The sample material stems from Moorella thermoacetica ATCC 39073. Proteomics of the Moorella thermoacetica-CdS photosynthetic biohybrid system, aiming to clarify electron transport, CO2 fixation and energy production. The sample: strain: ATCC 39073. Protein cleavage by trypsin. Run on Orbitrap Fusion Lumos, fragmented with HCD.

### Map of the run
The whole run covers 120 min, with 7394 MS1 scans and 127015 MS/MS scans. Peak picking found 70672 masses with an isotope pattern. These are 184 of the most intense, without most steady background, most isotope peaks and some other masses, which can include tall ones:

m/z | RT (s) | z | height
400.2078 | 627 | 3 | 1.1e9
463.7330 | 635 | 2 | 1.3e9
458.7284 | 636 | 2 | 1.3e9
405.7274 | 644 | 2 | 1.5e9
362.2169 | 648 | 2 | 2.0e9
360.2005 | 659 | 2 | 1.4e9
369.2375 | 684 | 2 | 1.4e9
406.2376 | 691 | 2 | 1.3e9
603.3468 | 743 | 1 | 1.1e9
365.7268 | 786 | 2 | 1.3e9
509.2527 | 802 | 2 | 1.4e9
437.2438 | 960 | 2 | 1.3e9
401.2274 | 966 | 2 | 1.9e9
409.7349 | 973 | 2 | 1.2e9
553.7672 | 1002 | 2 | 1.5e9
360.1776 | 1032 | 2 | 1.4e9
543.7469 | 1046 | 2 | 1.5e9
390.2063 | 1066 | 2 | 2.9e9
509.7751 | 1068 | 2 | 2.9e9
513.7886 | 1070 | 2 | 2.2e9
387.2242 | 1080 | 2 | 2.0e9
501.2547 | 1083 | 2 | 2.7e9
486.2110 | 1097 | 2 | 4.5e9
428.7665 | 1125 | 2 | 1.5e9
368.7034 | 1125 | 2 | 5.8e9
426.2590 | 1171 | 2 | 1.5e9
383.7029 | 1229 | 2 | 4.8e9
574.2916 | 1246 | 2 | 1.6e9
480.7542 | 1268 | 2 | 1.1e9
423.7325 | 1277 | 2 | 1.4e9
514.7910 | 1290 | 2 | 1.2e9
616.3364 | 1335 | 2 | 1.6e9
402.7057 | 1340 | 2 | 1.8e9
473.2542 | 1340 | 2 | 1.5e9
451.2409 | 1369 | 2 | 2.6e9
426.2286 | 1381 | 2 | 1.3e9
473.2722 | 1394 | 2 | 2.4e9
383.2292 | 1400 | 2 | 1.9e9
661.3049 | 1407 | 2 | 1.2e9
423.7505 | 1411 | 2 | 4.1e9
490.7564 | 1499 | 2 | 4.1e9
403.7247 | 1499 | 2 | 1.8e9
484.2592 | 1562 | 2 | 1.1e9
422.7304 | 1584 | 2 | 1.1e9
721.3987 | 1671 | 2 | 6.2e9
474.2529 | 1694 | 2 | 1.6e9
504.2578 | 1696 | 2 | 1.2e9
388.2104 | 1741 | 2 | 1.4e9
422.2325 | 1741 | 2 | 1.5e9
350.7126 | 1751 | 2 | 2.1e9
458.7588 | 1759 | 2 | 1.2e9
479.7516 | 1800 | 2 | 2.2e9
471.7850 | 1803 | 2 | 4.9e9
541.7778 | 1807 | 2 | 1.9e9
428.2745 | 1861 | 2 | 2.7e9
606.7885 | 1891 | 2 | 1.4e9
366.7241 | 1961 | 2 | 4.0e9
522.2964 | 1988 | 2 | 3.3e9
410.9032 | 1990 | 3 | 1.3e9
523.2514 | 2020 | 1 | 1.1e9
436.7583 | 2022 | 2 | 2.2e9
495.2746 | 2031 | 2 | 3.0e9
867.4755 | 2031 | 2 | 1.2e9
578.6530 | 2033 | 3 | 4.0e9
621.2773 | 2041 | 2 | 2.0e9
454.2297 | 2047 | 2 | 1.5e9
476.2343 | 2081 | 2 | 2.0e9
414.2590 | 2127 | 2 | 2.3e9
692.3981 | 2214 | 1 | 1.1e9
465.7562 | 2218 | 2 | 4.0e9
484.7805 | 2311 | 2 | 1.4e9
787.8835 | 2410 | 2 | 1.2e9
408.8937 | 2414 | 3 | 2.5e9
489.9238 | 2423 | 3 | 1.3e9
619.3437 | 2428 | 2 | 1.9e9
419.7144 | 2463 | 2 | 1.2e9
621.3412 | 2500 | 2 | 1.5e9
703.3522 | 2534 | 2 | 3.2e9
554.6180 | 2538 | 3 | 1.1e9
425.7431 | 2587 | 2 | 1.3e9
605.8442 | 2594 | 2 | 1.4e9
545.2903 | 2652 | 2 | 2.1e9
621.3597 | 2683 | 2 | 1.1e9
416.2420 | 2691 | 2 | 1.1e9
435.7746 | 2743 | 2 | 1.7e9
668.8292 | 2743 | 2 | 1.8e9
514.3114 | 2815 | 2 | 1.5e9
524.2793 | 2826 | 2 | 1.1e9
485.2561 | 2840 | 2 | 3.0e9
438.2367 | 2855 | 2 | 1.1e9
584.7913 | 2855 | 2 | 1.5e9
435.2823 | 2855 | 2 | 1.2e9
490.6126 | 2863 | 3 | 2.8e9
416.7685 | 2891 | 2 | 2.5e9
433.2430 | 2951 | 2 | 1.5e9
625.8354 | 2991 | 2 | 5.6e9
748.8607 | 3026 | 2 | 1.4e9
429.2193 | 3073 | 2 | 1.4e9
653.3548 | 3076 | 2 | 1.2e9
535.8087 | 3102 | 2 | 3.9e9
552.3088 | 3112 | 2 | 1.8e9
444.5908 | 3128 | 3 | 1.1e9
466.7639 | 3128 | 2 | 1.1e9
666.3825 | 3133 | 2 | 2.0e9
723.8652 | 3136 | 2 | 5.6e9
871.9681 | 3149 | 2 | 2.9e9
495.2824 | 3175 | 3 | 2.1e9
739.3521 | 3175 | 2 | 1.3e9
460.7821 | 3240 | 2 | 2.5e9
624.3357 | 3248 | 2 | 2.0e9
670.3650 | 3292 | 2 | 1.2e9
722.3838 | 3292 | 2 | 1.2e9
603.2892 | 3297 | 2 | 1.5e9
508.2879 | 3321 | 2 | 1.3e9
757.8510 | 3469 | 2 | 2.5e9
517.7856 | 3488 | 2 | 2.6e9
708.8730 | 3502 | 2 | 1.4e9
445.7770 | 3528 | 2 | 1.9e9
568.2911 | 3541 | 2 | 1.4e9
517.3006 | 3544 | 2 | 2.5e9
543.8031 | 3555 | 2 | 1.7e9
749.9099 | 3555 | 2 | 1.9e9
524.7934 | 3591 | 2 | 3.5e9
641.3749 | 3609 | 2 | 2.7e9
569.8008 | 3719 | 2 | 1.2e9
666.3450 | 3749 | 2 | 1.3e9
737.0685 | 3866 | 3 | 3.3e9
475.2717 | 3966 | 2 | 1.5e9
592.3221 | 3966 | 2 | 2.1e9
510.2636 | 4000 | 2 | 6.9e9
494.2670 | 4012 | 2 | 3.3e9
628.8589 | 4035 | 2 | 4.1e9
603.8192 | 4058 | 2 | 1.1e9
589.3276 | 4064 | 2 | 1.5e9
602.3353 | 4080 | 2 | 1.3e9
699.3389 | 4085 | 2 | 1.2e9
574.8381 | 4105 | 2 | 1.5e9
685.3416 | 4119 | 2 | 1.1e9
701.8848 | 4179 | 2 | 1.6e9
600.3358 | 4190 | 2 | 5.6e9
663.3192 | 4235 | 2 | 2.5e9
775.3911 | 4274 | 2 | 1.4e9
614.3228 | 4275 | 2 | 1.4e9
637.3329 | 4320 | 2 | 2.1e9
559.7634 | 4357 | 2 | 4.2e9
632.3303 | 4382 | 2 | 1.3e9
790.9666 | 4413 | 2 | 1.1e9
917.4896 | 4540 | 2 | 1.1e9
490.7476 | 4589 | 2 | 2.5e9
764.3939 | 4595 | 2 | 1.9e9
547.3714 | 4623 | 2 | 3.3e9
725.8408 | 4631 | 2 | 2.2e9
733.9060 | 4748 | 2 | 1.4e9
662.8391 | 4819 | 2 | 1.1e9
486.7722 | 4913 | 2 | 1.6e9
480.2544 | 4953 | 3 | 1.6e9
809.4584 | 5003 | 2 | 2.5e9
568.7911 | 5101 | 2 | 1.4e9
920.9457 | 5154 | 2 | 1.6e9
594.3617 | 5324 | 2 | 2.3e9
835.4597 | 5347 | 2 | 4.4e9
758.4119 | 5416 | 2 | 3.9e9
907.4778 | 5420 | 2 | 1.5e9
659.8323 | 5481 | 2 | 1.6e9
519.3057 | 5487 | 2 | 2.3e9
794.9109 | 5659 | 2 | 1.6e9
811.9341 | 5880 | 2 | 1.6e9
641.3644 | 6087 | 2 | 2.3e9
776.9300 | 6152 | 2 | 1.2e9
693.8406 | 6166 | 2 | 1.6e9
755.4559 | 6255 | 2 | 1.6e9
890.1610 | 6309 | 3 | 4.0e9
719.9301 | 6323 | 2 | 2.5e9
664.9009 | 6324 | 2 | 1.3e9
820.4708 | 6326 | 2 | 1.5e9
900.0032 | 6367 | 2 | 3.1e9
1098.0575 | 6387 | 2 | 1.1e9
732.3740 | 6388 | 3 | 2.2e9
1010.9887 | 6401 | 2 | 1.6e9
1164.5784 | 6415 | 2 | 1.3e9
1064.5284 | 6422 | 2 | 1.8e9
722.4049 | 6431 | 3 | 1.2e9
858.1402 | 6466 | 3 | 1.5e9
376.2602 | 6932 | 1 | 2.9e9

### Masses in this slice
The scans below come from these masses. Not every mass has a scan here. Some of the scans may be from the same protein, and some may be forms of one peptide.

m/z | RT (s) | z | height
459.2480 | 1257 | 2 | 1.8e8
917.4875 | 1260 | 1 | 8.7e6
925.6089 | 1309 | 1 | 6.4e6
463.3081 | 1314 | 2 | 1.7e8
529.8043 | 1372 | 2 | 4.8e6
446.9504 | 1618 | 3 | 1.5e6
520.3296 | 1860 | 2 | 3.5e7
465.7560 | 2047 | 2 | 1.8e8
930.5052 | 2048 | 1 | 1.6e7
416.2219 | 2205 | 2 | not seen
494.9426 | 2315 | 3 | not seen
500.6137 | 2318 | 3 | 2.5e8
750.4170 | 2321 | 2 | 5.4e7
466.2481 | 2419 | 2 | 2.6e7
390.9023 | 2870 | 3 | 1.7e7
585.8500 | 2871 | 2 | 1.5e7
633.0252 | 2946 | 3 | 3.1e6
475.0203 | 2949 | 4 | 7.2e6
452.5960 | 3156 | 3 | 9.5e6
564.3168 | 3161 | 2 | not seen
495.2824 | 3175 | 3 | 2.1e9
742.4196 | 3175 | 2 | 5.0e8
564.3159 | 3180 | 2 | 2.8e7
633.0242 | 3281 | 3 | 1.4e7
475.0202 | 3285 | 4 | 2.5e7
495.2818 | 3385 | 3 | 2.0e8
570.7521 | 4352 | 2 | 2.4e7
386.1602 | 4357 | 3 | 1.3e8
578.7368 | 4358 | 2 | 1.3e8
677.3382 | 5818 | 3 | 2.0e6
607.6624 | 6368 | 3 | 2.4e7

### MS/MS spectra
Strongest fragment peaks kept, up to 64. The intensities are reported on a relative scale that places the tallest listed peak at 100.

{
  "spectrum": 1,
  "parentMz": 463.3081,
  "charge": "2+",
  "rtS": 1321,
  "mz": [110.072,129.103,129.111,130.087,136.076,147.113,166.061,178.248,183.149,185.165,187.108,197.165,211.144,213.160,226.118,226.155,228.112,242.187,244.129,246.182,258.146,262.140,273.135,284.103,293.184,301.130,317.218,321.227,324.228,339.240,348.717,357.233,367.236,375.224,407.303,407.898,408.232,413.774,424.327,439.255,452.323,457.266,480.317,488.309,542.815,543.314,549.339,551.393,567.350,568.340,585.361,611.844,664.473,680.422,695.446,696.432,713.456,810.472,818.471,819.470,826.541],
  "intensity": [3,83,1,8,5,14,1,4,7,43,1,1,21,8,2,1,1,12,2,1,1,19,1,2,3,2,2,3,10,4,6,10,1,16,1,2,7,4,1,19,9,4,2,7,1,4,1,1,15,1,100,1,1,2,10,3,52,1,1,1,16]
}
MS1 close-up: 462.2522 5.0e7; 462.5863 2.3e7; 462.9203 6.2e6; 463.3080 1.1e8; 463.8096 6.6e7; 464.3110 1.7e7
Peptide matches:
1) VLKPLIDK, 99%
Annotation:
* 147.11 = y1
* 262.14 = y2
* 375.22 = y3
* 488.31 = y4
* 585.36 = y5
* 293.18 = y5^2
* 713.46 = y6
* 357.23 = y6^2
* 826.54 = y7
* 413.77 = y7^2
* 213.16 = b2
* 551.39 = b5
* 664.47 = b6
* 129.10 = y1-H2O
* 130.09 = y1-NH3
* 244.13 = y2-H2O
* 567.35 = y5-H2O
* 568.34 = y5-NH3
* 695.45 = y6-H2O
* 696.43 = y6-NH3
* 348.72 = y6-NH3^2
* 324.23 = b3-NH3
* 211.14 = b4-NH3^2
* 185.17 = a2
* 226.16 = int. KP
* 242.19 = int. LK
* 339.24 = int. LKP
* 439.26 = int. PLID
* 452.32 = int. LKPL

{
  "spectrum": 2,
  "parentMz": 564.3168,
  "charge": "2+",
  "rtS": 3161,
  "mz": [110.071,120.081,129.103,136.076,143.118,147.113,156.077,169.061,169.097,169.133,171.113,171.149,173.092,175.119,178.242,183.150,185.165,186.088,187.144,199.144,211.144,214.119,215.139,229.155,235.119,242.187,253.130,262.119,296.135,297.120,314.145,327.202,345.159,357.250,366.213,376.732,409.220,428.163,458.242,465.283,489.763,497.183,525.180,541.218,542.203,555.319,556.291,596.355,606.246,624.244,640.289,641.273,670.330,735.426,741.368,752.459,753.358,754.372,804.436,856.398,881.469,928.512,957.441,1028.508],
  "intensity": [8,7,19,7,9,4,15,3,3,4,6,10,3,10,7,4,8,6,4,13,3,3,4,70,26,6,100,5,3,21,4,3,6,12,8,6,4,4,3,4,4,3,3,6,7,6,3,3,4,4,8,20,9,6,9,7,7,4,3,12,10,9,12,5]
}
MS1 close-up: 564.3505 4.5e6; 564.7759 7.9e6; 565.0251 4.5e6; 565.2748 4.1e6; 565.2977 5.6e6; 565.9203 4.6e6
Peptide matches:
1) QGQMNVLKPL, 80%
Annotation:
* 229.16 = y2
* 357.25 = y3
* 186.09 = b2
* 314.15 = b3
* 211.14 = y2-H2O
* 169.06 = b2-NH3
* 296.14 = b3-H2O
* 297.12 = b3-NH3
* 428.16 = b4-NH3
* 541.22 = b5-H2O
* 542.20 = b5-NH3
* 640.29 = b6-H2O
* 641.27 = b6-NH3
* 753.36 = b7-H2O
* 881.47 = b8-H2O
* 489.76 = b9-H2O^2
* 555.32 = p-H2O^2
* 327.20 = int. NVL
* 345.16 = int. MNV
* 458.24 = int. MNVL

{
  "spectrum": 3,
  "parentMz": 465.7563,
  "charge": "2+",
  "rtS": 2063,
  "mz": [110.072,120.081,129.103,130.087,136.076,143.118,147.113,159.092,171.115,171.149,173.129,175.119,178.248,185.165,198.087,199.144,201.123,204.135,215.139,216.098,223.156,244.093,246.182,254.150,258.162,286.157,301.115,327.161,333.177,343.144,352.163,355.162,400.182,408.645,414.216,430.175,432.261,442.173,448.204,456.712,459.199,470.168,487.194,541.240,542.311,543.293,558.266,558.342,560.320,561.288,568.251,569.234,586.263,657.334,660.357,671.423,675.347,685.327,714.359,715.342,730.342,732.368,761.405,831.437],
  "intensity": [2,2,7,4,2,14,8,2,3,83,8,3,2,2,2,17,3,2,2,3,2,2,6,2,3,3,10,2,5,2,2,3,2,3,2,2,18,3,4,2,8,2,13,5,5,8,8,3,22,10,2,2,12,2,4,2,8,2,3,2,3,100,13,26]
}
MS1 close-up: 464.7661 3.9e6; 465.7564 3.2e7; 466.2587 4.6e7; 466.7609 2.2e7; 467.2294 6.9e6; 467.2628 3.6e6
Peptide matches:
1) VVGDQWVK, 99%
Annotation:
* 147.11 = y1
* 246.18 = y2
* 432.26 = y3
* 560.32 = y4
* 675.35 = y5
* 732.37 = y6
* 831.44 = y7
* 199.14 = b2
* 685.33 = b6
* 129.10 = y1-H2O
* 130.09 = y1-NH3
* 542.31 = y4-H2O
* 543.29 = y4-NH3
* 657.33 = y5-H2O
* 714.36 = y6-H2O
* 715.34 = y6-NH3
* 171.15 = a2
* 216.10 = int. DQ-CO
* 244.09 = int. DQ
* 258.16 = int. WV-CO
* 286.16 = int. WV
* 301.12 = int. GDQ
* 400.18 = int. VGDQ
* 414.22 = int. QWV
* 430.18 = int. DQW
* 487.19 = int. GDQW
* 159.09 = Imm-W
Likely also present: GITVLDGEK (2+), giving y3 333.18, y4 448.20, y5 561.29, y6 660.36, y7 761.41

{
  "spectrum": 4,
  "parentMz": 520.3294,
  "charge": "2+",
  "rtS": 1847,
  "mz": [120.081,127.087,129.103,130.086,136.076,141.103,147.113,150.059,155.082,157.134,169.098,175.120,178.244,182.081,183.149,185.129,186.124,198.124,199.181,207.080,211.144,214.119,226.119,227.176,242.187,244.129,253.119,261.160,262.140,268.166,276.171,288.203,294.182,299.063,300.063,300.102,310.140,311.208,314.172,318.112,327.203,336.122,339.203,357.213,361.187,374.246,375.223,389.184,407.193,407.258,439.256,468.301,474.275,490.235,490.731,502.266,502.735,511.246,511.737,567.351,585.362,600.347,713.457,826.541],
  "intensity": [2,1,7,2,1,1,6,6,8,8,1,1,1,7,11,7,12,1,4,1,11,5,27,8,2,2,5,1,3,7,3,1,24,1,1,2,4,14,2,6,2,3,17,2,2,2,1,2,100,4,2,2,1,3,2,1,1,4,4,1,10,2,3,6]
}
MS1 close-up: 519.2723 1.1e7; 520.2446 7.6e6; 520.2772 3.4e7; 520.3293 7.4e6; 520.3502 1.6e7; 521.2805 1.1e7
Against scan 1, the neutral mass is about 114.04 Da heavier. The peaks in common include scan 1's y1, y2, y3, y5, y6 and y7. Shifted by that mass: scan 1's b2 to 327.20 (b3 here).
Peptide matches:
1) NVLKPLIDK, 99%
Annotation:
* 147.11 = y1
* 262.14 = y2
* 375.22 = y3
* 585.36 = y5
* 713.46 = y6
* 826.54 = y7
* 214.12 = b2
* 327.20 = b3
* 129.10 = y1-H2O
* 130.09 = y1-NH3
* 244.13 = y2-H2O
* 357.21 = y3-H2O
* 567.35 = y5-H2O
* 268.17 = b5-NH3^2
* 186.12 = a2

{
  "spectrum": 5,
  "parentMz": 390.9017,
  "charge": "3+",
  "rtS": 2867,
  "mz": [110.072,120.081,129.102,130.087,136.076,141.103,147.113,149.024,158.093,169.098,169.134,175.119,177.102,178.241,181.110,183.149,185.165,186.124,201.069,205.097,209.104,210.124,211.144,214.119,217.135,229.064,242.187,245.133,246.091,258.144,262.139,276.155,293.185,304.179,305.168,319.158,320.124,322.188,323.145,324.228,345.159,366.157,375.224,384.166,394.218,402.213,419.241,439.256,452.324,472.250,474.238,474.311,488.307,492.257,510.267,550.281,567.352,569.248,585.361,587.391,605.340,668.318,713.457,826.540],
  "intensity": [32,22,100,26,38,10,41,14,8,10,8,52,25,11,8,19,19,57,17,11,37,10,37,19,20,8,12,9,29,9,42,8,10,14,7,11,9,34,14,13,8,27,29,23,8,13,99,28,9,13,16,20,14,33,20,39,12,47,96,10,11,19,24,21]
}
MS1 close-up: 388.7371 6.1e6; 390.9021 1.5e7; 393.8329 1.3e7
Against scan 4, the neutral mass is about 131.04 Da heavier. Shared peaks include scan 4's y1, y2, y3, y5, y6 and y7. Moved by the same mass: scan 4's b2 to 345.16 (b3 here).
Peptide matches:
1) MNVLKPLIDK, 99%
Annotation:
* 147.11 = y1
* 262.14 = y2
* 375.22 = y3
* 488.31 = y4
* 585.36 = y5
* 293.19 = y5^2
* 713.46 = y6
* 826.54 = y7
* 246.09 = b2
* 345.16 = b3
* 129.10 = y1-H2O
* 130.09 = y1-NH3
* 567.35 = y5-H2O
* 229.06 = b2-NH3
* 324.23 = int. PLI
* 439.26 = int. PLID
* 452.32 = int. LKPL

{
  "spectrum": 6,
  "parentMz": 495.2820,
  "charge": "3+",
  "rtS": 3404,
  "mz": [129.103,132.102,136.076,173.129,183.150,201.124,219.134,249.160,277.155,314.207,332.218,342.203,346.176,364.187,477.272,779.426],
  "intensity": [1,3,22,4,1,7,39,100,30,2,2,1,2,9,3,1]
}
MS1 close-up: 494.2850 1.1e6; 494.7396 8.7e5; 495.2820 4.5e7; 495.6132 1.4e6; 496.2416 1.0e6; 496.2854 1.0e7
Peptide matches:
1) QGQMNVLKPLIDK, 60%
Annotation:
* 129.10 = y1-H2O

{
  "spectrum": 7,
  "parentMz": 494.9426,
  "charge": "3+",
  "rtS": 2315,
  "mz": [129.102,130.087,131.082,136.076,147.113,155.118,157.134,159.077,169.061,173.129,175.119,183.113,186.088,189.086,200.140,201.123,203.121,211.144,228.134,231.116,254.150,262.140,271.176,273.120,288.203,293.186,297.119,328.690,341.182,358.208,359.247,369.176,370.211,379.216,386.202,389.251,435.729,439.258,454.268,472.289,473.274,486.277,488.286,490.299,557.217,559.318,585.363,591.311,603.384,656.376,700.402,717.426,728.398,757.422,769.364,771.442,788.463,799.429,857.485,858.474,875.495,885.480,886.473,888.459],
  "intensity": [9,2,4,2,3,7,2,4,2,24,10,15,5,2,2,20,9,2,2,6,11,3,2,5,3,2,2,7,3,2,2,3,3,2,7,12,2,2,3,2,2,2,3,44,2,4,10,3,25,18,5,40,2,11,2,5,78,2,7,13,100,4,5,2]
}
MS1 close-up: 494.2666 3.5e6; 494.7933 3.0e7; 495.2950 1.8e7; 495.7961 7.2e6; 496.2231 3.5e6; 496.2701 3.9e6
Compared with scan 5, this peptide measures about 312.12 Da heavier. The peaks in common include scan 5's y1, y2, y5 and y5^2.
Peptide matches:
1) [Gln->pyro-Glu]-QGQM[Oxidation]NVLKPLIDK, 85%
Annotation:
* 147.11 = y1
* 262.14 = y2
* 585.36 = y5
* 293.19 = y5^2
* 169.06 = b2
* 297.12 = b3
* 129.10 = y1-H2O
* 130.09 = y1-NH3
Likely also present: VMTPAEALR (2+), giving y1 175.12, b2 231.12, y2 288.20, y4 488.29, y5 559.32, y6 656.38, y7 757.42, y8 888.46

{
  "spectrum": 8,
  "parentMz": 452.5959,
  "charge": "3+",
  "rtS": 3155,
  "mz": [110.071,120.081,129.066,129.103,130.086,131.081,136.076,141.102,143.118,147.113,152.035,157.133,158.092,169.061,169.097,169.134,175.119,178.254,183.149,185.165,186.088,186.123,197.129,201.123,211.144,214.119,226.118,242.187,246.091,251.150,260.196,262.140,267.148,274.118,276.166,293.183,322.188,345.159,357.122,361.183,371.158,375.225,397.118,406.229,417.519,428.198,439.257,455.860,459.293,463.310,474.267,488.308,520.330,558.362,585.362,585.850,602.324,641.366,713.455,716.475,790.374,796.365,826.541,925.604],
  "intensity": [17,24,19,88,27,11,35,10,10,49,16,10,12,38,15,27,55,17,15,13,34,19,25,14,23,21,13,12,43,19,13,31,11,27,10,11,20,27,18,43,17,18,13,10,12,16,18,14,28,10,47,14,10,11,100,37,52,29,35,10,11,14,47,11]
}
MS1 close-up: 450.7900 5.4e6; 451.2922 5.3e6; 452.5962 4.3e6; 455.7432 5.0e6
Compared with scan 5, this peptide measures about 185.08 Da heavier. Shared peaks include that scan's y1, y2, y3, y4, y5, y5^2, y6 and y7.
Peptide matches:
1) GQMNVLKPLIDK, 99%
Annotation:
* 147.11 = y1
* 262.14 = y2
* 375.23 = y3
* 488.31 = y4
* 585.36 = y5
* 293.18 = y5^2
* 713.46 = y6
* 826.54 = y7
* 925.60 = y8
* 463.31 = y8^2
* 520.33 = y9^2
* 585.85 = y10^2
* 186.09 = b2
* 129.10 = y1-H2O
* 130.09 = y1-NH3
* 641.37 = y11-NH3^2
* 169.06 = b2-NH3
* 158.09 = a2
* 345.16 = int. MNV
* 439.26 = int. PLID

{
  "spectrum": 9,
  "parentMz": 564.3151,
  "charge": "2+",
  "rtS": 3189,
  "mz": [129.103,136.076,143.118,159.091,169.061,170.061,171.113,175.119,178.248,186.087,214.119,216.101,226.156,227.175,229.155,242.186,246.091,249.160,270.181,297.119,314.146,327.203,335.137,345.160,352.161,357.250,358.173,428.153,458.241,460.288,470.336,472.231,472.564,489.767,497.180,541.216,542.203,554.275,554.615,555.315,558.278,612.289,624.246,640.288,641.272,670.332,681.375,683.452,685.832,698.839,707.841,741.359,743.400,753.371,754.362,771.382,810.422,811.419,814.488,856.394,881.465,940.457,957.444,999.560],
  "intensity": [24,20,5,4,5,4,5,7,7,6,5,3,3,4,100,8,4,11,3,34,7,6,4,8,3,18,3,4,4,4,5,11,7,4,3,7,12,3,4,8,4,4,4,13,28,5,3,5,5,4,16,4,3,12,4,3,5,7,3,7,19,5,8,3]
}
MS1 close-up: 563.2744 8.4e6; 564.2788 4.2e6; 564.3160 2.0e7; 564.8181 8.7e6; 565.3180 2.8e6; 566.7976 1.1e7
Peptide matches:
1) QGQMNVLKPL, 99%
Annotation:
* 229.16 = y2
* 357.25 = y3
* 470.34 = y4
* 683.45 = y6
* 814.49 = y7
* 999.56 = y9
* 186.09 = b2
* 314.15 = b3
* 771.38 = b7
* 169.06 = b2-NH3
* 297.12 = b3-NH3
* 541.22 = b5-H2O
* 542.20 = b5-NH3
* 640.29 = b6-H2O
* 641.27 = b6-NH3
* 753.37 = b7-H2O
* 754.36 = b7-NH3
* 881.47 = b8-H2O
* 489.77 = b9-H2O^2
* 555.32 = p-H2O^2
* 214.12 = int. NV
* 226.16 = int. KP
* 242.19 = int. LK
* 246.09 = int. MN
* 327.20 = int. NVL
* 345.16 = int. MNV
* 458.24 = int. MNVL

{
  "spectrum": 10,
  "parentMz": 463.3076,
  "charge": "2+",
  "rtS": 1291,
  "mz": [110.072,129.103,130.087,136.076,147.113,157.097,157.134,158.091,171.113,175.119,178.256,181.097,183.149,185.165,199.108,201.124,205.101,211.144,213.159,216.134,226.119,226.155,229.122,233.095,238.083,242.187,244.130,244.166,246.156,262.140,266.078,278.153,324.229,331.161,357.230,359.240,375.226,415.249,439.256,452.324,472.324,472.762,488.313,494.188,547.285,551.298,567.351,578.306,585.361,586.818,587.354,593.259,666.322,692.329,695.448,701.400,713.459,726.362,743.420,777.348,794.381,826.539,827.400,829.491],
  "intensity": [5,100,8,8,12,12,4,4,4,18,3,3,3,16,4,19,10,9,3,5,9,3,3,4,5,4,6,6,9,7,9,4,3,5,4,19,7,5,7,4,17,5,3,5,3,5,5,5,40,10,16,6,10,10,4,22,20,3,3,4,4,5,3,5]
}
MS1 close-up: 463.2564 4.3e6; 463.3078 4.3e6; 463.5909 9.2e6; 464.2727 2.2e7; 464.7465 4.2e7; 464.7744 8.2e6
Same precursor as scan 1 and at about the same time. The peaks in common include scan 1's y1, y2, y3, y4, y5, y6, y6^2 and y7.
Peptide matches:
1) VLKPLIDK, 99%
Annotation:
* 147.11 = y1
* 262.14 = y2
* 375.23 = y3
* 488.31 = y4
* 585.36 = y5
* 713.46 = y6
* 357.23 = y6^2
* 826.54 = y7
* 213.16 = b2
* 129.10 = y1-H2O
* 130.09 = y1-NH3
* 244.13 = y2-H2O
* 567.35 = y5-H2O
* 695.45 = y6-H2O
* 324.23 = b3-NH3
* 211.14 = b4-NH3^2
* 185.17 = a2
* 439.26 = int. PLID
* 452.32 = int. LKPL

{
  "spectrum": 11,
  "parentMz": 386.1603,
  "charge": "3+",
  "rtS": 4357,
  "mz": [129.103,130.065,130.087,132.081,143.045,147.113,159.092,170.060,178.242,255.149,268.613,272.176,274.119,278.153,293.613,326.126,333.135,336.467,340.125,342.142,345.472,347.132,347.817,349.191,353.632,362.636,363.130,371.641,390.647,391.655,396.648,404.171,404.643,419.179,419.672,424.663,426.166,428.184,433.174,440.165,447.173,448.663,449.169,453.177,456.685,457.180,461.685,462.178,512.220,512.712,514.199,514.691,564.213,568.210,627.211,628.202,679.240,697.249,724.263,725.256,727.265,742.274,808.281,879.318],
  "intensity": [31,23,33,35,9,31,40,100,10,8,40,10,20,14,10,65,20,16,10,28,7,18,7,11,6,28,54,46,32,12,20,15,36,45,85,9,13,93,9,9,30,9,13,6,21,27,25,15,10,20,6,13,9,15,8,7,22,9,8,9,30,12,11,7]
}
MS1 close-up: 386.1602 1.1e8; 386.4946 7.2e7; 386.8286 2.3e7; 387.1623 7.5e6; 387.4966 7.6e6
Peptide matches:
1) DWLPEEAMK + a calcium ion in place of two protons (+37.947 Da) (site open), 90%
Annotation:
* 147.11 = y1
* 278.15 = y2
* 349.19 = y3
* 742.27 = y6
* 371.64 = y6^2
* 428.18 = y7^2
* 347.82 = y8^3
* 679.24 = b5
* 808.28 = b6
* 879.32 = b7
* 129.10 = y1-H2O
* 130.09 = y1-NH3
* 627.21 = y5-H2O
* 628.20 = y5-NH3
* 724.26 = y6-H2O
* 725.26 = y6-NH3
* 362.64 = y6-H2O^2
* 363.13 = y6-NH3^2
* 419.18 = y7-H2O^2
* 419.67 = y7-NH3^2
* 512.22 = y8-H2O^2
* 512.71 = y8-NH3^2
* 274.12 = a2
* 564.21 = int. WLPE[Cation:Ca]
* 159.09 = Imm-W

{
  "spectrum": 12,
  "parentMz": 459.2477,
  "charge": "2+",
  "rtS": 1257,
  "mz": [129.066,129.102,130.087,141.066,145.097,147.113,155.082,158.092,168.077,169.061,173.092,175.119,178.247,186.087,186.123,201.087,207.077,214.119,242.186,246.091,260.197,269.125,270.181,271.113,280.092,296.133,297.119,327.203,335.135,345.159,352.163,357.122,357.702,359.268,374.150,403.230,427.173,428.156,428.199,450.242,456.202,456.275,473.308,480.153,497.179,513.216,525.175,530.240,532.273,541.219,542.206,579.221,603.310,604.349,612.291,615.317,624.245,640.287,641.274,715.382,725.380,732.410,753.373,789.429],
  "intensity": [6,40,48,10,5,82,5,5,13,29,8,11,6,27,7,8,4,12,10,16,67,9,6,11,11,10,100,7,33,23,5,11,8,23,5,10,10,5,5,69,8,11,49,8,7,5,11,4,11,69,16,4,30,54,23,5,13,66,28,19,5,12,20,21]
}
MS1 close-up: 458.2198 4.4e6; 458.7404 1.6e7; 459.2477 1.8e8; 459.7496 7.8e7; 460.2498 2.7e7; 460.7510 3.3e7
Against scan 9, the neutral mass is about 210.13 Da lighter. Recurring here: scan 9's b2. Moved by the same mass: scan 9's y3 to 147.11 (y1 here), y4 to 260.20 (y2 here), y6 to 473.31 (y4 here), y7 to 604.35 (y5 here), y9 to 789.43 (y7 here).
Peptide matches:
1) QGQMNVLK, 99%
Annotation:
* 147.11 = y1
* 260.20 = y2
* 359.27 = y3
* 473.31 = y4
* 604.35 = y5
* 732.41 = y6
* 789.43 = y7
* 186.09 = b2
* 129.10 = y1-H2O
* 130.09 = y1-NH3
* 242.19 = y2-H2O
* 715.38 = y6-NH3
* 168.08 = b2-H2O
* 169.06 = b2-NH3
* 296.13 = b3-H2O
* 297.12 = b3-NH3
* 427.17 = b4-H2O
* 428.16 = b4-NH3
* 541.22 = b5-H2O
* 542.21 = b5-NH3
* 640.29 = b6-H2O
* 641.27 = b6-NH3
* 753.37 = b7-H2O
* 158.09 = a2
* 450.24 = p-H2O^2
* 186.12 = int. NV-CO
* 214.12 = int. NV
* 246.09 = int. MN
* 327.20 = int. NVL
* 345.16 = int. MNV
* 374.15 = int. QMN

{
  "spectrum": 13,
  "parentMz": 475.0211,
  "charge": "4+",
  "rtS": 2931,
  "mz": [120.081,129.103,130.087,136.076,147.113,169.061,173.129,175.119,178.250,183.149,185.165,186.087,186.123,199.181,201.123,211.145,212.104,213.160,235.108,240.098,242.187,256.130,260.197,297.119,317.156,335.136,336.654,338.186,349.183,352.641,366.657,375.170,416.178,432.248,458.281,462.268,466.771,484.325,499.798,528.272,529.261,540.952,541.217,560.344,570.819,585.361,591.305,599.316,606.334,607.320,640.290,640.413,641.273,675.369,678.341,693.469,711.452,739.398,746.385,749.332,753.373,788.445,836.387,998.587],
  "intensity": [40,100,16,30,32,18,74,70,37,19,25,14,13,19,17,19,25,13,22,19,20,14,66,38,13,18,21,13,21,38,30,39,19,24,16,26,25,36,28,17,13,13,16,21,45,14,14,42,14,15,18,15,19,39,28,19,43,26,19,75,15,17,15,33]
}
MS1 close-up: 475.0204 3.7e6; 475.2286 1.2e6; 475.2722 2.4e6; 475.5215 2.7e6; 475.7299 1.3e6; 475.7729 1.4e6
Compared with scan 12, the neutral mass is about 979.57 Da heavier. Recurring here: that scan's b2, y1 and y2.
Peptide matches:
1) QGQMNVLKPLIDKGDIK, 99%
Annotation:
* 147.11 = y1
* 260.20 = y2
* 432.25 = y4
* 560.34 = y5
* 675.37 = y6
* 338.19 = y6^2
* 788.45 = y7
* 998.59 = y9
* 499.80 = y9^2
* 186.09 = b2
* 129.10 = y1-H2O
* 130.09 = y1-NH3
* 242.19 = y2-H2O
* 169.06 = b2-NH3
* 297.12 = b3-NH3
* 541.22 = b5-H2O
* 640.29 = b6-H2O
* 641.27 = b6-NH3
* 753.37 = b7-H2O
* 416.18 = int. DKGD

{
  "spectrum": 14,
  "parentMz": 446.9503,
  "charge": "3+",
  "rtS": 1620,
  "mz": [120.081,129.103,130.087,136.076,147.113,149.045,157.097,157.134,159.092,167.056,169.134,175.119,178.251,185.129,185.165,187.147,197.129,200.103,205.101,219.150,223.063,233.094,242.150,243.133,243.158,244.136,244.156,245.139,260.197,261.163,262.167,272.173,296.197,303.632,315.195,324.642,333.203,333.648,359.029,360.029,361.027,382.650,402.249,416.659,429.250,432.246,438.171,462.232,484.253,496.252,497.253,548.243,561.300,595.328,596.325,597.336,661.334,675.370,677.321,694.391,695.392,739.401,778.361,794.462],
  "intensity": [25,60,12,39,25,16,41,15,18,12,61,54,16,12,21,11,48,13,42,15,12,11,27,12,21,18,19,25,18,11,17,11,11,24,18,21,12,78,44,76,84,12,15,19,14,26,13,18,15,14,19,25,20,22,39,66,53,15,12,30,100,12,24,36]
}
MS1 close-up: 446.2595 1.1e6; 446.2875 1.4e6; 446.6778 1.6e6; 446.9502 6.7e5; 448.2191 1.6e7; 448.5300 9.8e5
Against scan 13, the neutral mass is about 558.23 Da lighter. The peaks in common include scan 13's y1, y2, y4 and y6.
Peptide matches:
1) VLKPLIDKGDIK, 70%
Annotation:
* 147.11 = y1
* 260.20 = y2
* 432.25 = y4
* 675.37 = y6
* 129.10 = y1-H2O
* 130.09 = y1-NH3
* 185.17 = a2

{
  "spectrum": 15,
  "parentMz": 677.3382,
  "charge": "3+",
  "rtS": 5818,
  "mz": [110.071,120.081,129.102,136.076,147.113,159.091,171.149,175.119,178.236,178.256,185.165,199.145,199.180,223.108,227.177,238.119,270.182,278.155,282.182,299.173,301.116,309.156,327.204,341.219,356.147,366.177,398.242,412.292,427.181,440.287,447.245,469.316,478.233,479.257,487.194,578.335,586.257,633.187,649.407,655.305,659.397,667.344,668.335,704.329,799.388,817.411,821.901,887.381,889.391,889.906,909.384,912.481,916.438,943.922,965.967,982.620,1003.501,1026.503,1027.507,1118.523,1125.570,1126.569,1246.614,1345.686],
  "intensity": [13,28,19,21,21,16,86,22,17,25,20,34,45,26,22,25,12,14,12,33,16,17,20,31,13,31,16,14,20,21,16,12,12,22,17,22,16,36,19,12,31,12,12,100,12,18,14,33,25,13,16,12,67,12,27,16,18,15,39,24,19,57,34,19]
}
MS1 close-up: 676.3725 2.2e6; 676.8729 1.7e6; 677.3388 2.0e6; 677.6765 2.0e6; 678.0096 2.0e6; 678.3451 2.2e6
Relative to scan 3, this peptide measures about 1099.49 Da heavier. Recurring here: that scan's b2 and y1. Moved by the same mass: scan 3's y2 to 1345.69 (y11 here).
Peptide matches:
1) VVGDQWVKDWLPEEAMK, 99%
Annotation:
* 147.11 = y1
* 278.16 = y2
* 478.23 = y4
* 704.33 = y6
* 817.41 = y7
* 1003.50 = y8
* 1118.52 = y9
* 1246.61 = y10
* 1345.69 = y11
* 916.44 = y15^2
* 965.97 = y16^2
* 199.15 = b2
* 912.48 = b8
* 1027.51 = b9
* 129.10 = y1-H2O
* 821.90 = y13-NH3^2
* 171.15 = a2
* 301.12 = int. GDQ
* 356.15 = int. PEE
* 427.18 = int. PEEA
* 487.19 = int. GDQW
* 159.09 = Imm-W

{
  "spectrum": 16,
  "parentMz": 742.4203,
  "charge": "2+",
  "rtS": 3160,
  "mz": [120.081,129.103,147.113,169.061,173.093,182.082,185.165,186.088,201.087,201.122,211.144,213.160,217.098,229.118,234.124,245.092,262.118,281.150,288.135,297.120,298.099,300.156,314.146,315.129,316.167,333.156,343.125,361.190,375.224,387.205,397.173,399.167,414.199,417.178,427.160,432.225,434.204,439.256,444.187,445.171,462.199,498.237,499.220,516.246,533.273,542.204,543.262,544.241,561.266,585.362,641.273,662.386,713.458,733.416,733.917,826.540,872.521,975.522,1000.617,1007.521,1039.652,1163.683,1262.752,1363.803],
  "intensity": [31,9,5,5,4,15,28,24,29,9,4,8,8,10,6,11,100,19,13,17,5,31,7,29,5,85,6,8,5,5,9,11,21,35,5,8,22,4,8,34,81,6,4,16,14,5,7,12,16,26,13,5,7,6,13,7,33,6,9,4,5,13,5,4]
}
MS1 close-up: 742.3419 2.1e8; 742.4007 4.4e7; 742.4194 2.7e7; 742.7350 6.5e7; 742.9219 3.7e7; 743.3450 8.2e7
Relative to scan 8, the neutral mass is about 128.06 Da heavier. The peaks in common include that scan's y1, y3, y5, y6 and y7. Moved by the same mass: scan 8's b2 to 314.15 (b3 here).
Peptide matches:
1) QGQMNVLKPLIDK, 90%
Annotation:
* 147.11 = y1
* 375.22 = y3
* 585.36 = y5
* 713.46 = y6
* 826.54 = y7
* 1039.65 = y9
* 186.09 = b2
* 314.15 = b3
* 129.10 = y1-H2O
* 169.06 = b2-NH3
* 297.12 = b3-NH3
* 542.20 = b5-NH3
* 641.27 = b6-NH3
* 733.42 = p-H2O^2
Likely also present: IVEGTQSM[Oxidation]TVYKPITTLATR (3+), giving b2 213.16, y6 662.39, y8 872.52, y9 1000.62, y10 1163.68, y11 1262.75, y12 1363.80

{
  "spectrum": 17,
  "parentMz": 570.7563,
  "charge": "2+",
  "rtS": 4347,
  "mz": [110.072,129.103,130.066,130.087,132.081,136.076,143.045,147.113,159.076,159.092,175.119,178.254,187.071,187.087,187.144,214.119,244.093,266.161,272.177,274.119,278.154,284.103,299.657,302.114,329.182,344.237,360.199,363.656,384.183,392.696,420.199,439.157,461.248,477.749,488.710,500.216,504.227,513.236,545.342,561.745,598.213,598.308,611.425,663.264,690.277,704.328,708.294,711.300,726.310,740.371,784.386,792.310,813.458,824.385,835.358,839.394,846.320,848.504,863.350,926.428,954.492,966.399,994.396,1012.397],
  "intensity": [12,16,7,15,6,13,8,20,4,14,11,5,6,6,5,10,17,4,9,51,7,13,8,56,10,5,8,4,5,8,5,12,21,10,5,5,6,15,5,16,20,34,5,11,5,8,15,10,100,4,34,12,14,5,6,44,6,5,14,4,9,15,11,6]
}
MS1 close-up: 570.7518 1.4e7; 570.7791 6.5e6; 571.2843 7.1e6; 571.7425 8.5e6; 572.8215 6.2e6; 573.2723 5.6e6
Against scan 11, the neutral mass is about 15.96 Da lighter. Shared peaks include scan 11's y1 and y2. Moved by the same mass, divided by the ion's charge: scan 11's b5 to 663.26, b6 to 792.31, b7 to 863.35, y6 to 726.31, y6^2 to 363.66.
Peptide matches:
1) DWLPEEAMK with a sodium ion in place of a proton (+21.982 Da) (unlocalised), 90%
Annotation:
* 147.11 = y1
* 278.15 = y2
* 726.31 = y6
* 363.66 = y6^2
* 839.39 = y7
* 420.20 = y7^2
* 513.24 = y8^2
* 302.11 = b2
* 663.26 = b5
* 792.31 = b6
* 863.35 = b7
* 994.40 = b8
* 129.10 = y1-H2O
* 130.09 = y1-NH3
* 708.29 = y6-H2O
* 504.23 = y8-H2O^2
* 284.10 = b2-H2O
* 274.12 = a2
* 835.36 = a7
* 966.40 = a8
* 561.75 = p-H2O^2
* 159.09 = Imm-W

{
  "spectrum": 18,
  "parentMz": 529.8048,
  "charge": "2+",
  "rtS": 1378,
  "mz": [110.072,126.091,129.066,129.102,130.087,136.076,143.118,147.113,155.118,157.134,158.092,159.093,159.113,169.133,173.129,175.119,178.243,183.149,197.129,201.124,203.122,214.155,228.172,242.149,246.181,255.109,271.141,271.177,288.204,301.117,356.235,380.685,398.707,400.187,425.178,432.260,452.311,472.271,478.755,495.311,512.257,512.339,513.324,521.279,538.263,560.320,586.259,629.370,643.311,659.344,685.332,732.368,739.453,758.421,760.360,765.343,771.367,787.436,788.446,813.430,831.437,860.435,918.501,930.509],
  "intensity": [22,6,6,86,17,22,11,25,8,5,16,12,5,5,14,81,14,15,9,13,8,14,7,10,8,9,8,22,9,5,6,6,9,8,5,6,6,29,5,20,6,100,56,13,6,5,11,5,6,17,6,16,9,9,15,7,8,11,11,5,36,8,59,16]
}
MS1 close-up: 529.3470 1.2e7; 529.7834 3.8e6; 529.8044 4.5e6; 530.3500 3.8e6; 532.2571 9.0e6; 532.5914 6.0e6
Compared with scan 3, this peptide measures about 128.10 Da heavier. Shared peaks include scan 3's y1, y2, y3, y4, y6 and y7. Shifted by that mass: scan 3's b6 to 813.43 (b7 here).
Peptide matches:
1) KVVGDQWVK, 99%
Annotation:
* 147.11 = y1
* 246.18 = y2
* 432.26 = y3
* 560.32 = y4
* 732.37 = y6
* 831.44 = y7
* 930.51 = y8
* 228.17 = b2
* 813.43 = b7
* 129.10 = y1-H2O
* 130.09 = y1-NH3
* 398.71 = b7-NH3^2
* 159.09 = Imm-W

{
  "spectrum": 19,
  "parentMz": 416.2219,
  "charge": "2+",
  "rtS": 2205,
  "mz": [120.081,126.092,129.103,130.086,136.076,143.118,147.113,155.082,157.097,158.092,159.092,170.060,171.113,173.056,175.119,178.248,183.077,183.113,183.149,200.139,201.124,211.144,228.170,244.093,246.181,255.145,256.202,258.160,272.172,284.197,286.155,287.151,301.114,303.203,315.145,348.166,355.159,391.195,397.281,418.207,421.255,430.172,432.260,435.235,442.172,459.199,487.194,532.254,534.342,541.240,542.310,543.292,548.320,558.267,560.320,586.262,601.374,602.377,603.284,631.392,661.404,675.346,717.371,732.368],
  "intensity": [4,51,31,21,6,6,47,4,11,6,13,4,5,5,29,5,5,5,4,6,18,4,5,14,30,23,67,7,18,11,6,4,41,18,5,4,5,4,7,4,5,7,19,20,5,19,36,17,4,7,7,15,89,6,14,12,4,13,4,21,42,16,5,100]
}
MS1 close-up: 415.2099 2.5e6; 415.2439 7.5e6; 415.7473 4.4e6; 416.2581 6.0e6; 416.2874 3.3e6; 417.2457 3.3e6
Against scan 3, this peptide measures about 99.07 Da lighter. Recurring here: that scan's y1, y2, y3, y4, y5 and y6. Shifted by that mass: scan 3's b6 to 586.26 (b5 here).
Peptide matches:
1) VGDQWVK, 99%
Annotation:
* 147.11 = y1
* 246.18 = y2
* 432.26 = y3
* 560.32 = y4
* 675.35 = y5
* 732.37 = y6
* 157.10 = b2
* 586.26 = b5
* 130.09 = y1-NH3
* 228.17 = y2-H2O
* 542.31 = y4-H2O
* 543.29 = y4-NH3
* 129.10 = a2
* 558.27 = a5
* 301.11 = int. GDQ
* 430.17 = int. DQW
* 487.19 = int. GDQW
* 159.09 = Imm-W

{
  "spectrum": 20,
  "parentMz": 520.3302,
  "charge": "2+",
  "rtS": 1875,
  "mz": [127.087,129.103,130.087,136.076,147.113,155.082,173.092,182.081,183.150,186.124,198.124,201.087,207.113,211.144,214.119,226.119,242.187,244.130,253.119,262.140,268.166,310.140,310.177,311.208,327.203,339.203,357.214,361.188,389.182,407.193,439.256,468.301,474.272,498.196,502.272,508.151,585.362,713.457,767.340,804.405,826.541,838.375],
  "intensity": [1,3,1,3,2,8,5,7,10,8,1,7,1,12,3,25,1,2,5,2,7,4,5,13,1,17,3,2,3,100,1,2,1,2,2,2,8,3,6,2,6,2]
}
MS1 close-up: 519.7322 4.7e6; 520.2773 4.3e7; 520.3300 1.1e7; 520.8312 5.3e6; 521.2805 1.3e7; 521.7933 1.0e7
The same precursor as scan 4 and at about the same time. Recurring here: scan 4's b2, b3, y1, y2, y5, y6 and y7.
Peptide matches:
1) NVLKPLIDK, 99%
Annotation:
* 147.11 = y1
* 262.14 = y2
* 585.36 = y5
* 713.46 = y6
* 826.54 = y7
* 214.12 = b2
* 327.20 = b3
* 129.10 = y1-H2O
* 130.09 = y1-NH3
* 244.13 = y2-H2O
* 357.21 = y3-H2O
* 310.18 = b3-NH3
* 268.17 = b5-NH3^2
* 186.12 = a2

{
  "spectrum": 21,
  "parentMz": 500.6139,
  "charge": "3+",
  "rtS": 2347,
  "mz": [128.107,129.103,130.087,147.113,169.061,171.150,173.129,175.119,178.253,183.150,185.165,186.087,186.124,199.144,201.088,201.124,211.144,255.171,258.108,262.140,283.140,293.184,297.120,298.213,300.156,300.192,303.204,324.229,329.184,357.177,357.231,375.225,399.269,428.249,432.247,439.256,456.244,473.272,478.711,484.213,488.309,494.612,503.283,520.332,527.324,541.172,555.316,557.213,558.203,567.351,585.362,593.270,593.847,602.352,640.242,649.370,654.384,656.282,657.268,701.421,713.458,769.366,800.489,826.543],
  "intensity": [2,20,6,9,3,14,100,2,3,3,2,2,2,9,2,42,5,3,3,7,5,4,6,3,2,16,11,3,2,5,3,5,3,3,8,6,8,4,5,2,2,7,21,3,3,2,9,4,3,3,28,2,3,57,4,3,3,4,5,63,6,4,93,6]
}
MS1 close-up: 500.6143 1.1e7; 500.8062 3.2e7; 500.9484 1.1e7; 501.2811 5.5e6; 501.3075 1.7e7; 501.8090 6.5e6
Against scan 16, the neutral mass is about 15.99 Da heavier. Shared peaks include that scan's b2, y1, y3, y5, y6 and y7.
Peptide matches:
1) QGQM[Oxidation]NVLKPLIDK, 99%
Annotation:
* 147.11 = y1
* 262.14 = y2
* 375.23 = y3
* 488.31 = y4
* 585.36 = y5
* 293.18 = y5^2
* 713.46 = y6
* 357.23 = y6^2
* 826.54 = y7
* 520.33 = y9^2
* 593.85 = y10^2
* 186.09 = b2
* 129.10 = y1-H2O
* 130.09 = y1-NH3
* 567.35 = y5-H2O
* 649.37 = y11-NH3^2
* 169.06 = b2-NH3
* 297.12 = b3-NH3
* 557.21 = b5-H2O
* 558.20 = b5-NH3
* 656.28 = b6-H2O
* 657.27 = b6-NH3
* 769.37 = b7-H2O
* 494.61 = p-H2O^3

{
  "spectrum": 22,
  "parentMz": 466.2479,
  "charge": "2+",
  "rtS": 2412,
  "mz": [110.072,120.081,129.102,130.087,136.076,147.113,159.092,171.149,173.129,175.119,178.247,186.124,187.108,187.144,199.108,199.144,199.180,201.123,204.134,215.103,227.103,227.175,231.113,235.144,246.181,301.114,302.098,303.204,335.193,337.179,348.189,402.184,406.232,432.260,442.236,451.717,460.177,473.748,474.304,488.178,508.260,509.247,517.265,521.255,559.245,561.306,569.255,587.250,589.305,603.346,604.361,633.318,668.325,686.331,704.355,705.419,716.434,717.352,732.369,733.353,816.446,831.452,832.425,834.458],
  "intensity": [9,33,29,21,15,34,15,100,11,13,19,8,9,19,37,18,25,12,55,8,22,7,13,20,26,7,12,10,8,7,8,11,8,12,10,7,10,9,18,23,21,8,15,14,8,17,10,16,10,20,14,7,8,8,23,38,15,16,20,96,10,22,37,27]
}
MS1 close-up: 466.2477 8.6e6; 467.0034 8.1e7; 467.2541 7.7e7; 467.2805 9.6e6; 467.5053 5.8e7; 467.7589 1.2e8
Against scan 3, the neutral mass is about 0.98 Da heavier. Shared peaks include that scan's b2, y1, y2 and y3. Shifted by that mass: that scan's y4 to 561.31, y6 to 733.35, y7 to 832.43.
Peptide matches:
1) VVGDQ[Deamidated]WVK, 99%
Annotation:
* 147.11 = y1
* 246.18 = y2
* 432.26 = y3
* 561.31 = y4
* 733.35 = y6
* 832.43 = y7
* 199.14 = b2
* 129.10 = y1-H2O
* 130.09 = y1-NH3
* 171.15 = a2
* 302.10 = int. GDQ[Deamidated]
* 488.18 = int. GDQ[Deamidated]W
* 159.09 = Imm-W

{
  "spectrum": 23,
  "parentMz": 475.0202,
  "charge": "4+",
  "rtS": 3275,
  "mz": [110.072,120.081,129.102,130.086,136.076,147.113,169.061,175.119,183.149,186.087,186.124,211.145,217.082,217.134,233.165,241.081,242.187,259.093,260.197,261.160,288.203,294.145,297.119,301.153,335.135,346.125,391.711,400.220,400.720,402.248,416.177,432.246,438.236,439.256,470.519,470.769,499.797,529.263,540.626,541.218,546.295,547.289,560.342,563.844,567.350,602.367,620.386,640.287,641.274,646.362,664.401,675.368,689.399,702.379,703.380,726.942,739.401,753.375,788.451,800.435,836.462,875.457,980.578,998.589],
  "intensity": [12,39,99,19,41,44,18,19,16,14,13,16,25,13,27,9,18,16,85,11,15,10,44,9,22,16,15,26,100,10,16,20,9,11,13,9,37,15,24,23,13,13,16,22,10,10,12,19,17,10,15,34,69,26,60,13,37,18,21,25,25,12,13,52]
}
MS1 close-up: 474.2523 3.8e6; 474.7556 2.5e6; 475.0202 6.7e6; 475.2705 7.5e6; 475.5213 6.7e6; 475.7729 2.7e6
The same precursor as scan 13, but 6 min later. The peaks in common include that scan's y1, y2, y4, y5, y6, y7, y9 and y9^2.
Peptide matches:
1) QGQMNVLKPLIDKGDIK, 99%
Annotation:
* 147.11 = y1
* 260.20 = y2
* 432.25 = y4
* 560.34 = y5
* 675.37 = y6
* 788.45 = y7
* 998.59 = y9
* 499.80 = y9^2
* 563.84 = y10^2
* 620.39 = y11^2
* 726.94 = y13^2
* 186.09 = b2
* 129.10 = y1-H2O
* 130.09 = y1-NH3
* 242.19 = y2-H2O
* 980.58 = y9-H2O
* 169.06 = b2-NH3
* 297.12 = b3-NH3
* 541.22 = b5-H2O
* 640.29 = b6-H2O
* 641.27 = b6-NH3
* 753.38 = b7-H2O
* 470.52 = p-H2O^4
* 301.15 = int. DKG
* 416.18 = int. DKGD
* 439.26 = int. PLID
* 567.35 = int. PLIDK
* 470.77 = p-H2O^4 isotope

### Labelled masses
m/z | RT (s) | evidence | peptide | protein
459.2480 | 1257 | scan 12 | QGQMNVLK | D-xylose-binding periplasmic protein (Q2RGX1)
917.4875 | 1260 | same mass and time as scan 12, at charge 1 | QGQMNVLK | D-xylose-binding periplasmic protein (Q2RGX1)
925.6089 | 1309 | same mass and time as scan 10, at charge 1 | VLKPLIDK | D-xylose-binding periplasmic protein (Q2RGX1)
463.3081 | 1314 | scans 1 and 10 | VLKPLIDK | D-xylose-binding periplasmic protein (Q2RGX1)
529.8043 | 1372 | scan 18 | KVVGDQWVK | D-xylose-binding periplasmic protein (Q2RGX1)
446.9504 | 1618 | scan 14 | VLKPLIDKGDIK (uncertain) | D-xylose-binding periplasmic protein (Q2RGX1), if the peptide is right
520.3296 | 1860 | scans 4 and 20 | NVLKPLIDK | D-xylose-binding periplasmic protein (Q2RGX1)
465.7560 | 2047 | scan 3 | VVGDQWVK | D-xylose-binding periplasmic protein (Q2RGX1)
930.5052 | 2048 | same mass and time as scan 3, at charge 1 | VVGDQWVK | D-xylose-binding periplasmic protein (Q2RGX1)
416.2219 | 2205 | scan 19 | VGDQWVK | D-xylose-binding periplasmic protein (Q2RGX1)
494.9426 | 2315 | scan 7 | [Gln->pyro-Glu]-QGQM[Oxidation]NVLKPLIDK | D-xylose-binding periplasmic protein (Q2RGX1)
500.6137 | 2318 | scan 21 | QGQM[Oxidation]NVLKPLIDK | D-xylose-binding periplasmic protein (Q2RGX1)
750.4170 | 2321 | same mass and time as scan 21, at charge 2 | QGQM[Oxidation]NVLKPLIDK | D-xylose-binding periplasmic protein (Q2RGX1)
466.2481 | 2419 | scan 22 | VVGDQ[Deamidated]WVK | D-xylose-binding periplasmic protein (Q2RGX1)
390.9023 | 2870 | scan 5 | MNVLKPLIDK | D-xylose-binding periplasmic protein (Q2RGX1)
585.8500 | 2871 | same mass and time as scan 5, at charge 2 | MNVLKPLIDK | D-xylose-binding periplasmic protein (Q2RGX1)
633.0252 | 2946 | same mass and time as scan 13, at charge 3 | QGQMNVLKPLIDKGDIK | D-xylose-binding periplasmic protein (Q2RGX1)
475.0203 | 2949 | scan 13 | QGQMNVLKPLIDKGDIK | D-xylose-binding periplasmic protein (Q2RGX1)
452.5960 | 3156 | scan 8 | GQMNVLKPLIDK | D-xylose-binding periplasmic protein (Q2RGX1)
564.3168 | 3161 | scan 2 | QGQMNVLKPL (uncertain) | D-xylose-binding periplasmic protein (Q2RGX1), if the peptide is right
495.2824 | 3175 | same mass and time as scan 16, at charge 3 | QGQMNVLKPLIDK | D-xylose-binding periplasmic protein (Q2RGX1)
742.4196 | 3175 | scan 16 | QGQMNVLKPLIDK | D-xylose-binding periplasmic protein (Q2RGX1)
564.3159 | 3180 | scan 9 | QGQMNVLKPL | D-xylose-binding periplasmic protein (Q2RGX1)
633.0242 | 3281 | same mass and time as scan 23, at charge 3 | QGQMNVLKPLIDKGDIK | D-xylose-binding periplasmic protein (Q2RGX1)
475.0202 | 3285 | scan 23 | QGQMNVLKPLIDKGDIK | D-xylose-binding periplasmic protein (Q2RGX1)
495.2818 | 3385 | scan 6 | QGQMNVLKPLIDK (uncertain) | D-xylose-binding periplasmic protein (Q2RGX1), if the peptide is right
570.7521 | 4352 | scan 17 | DWLPEEAMK with a sodium ion in place of a proton (+21.982 Da); the site is not settled | D-xylose-binding periplasmic protein (Q2RGX1)
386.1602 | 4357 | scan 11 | DWLPEEAMK with a calcium ion in place of two protons (+37.947 Da) (unlocalised) | D-xylose-binding periplasmic protein (Q2RGX1)
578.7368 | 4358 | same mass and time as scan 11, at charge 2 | DWLPEEAMK + a calcium ion in place of two protons (+37.947 Da) (site open) | D-xylose-binding periplasmic protein (Q2RGX1)
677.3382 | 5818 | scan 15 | VVGDQWVKDWLPEEAMK | D-xylose-binding periplasmic protein (Q2RGX1)
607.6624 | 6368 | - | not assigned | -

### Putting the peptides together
- Scans 1, 3, 4, 5, 7, 8, 9, 10, 11, 12, 13, 15, 16, 17, 18, 19, 20, 21, 22 and 23: 13 peptides of D-xylose-binding periplasmic protein (Moth_2022, Q2RGX1). These scans cover residues 189-222 of its 381 residues. Scans 2, 6 and 14 may belong here too.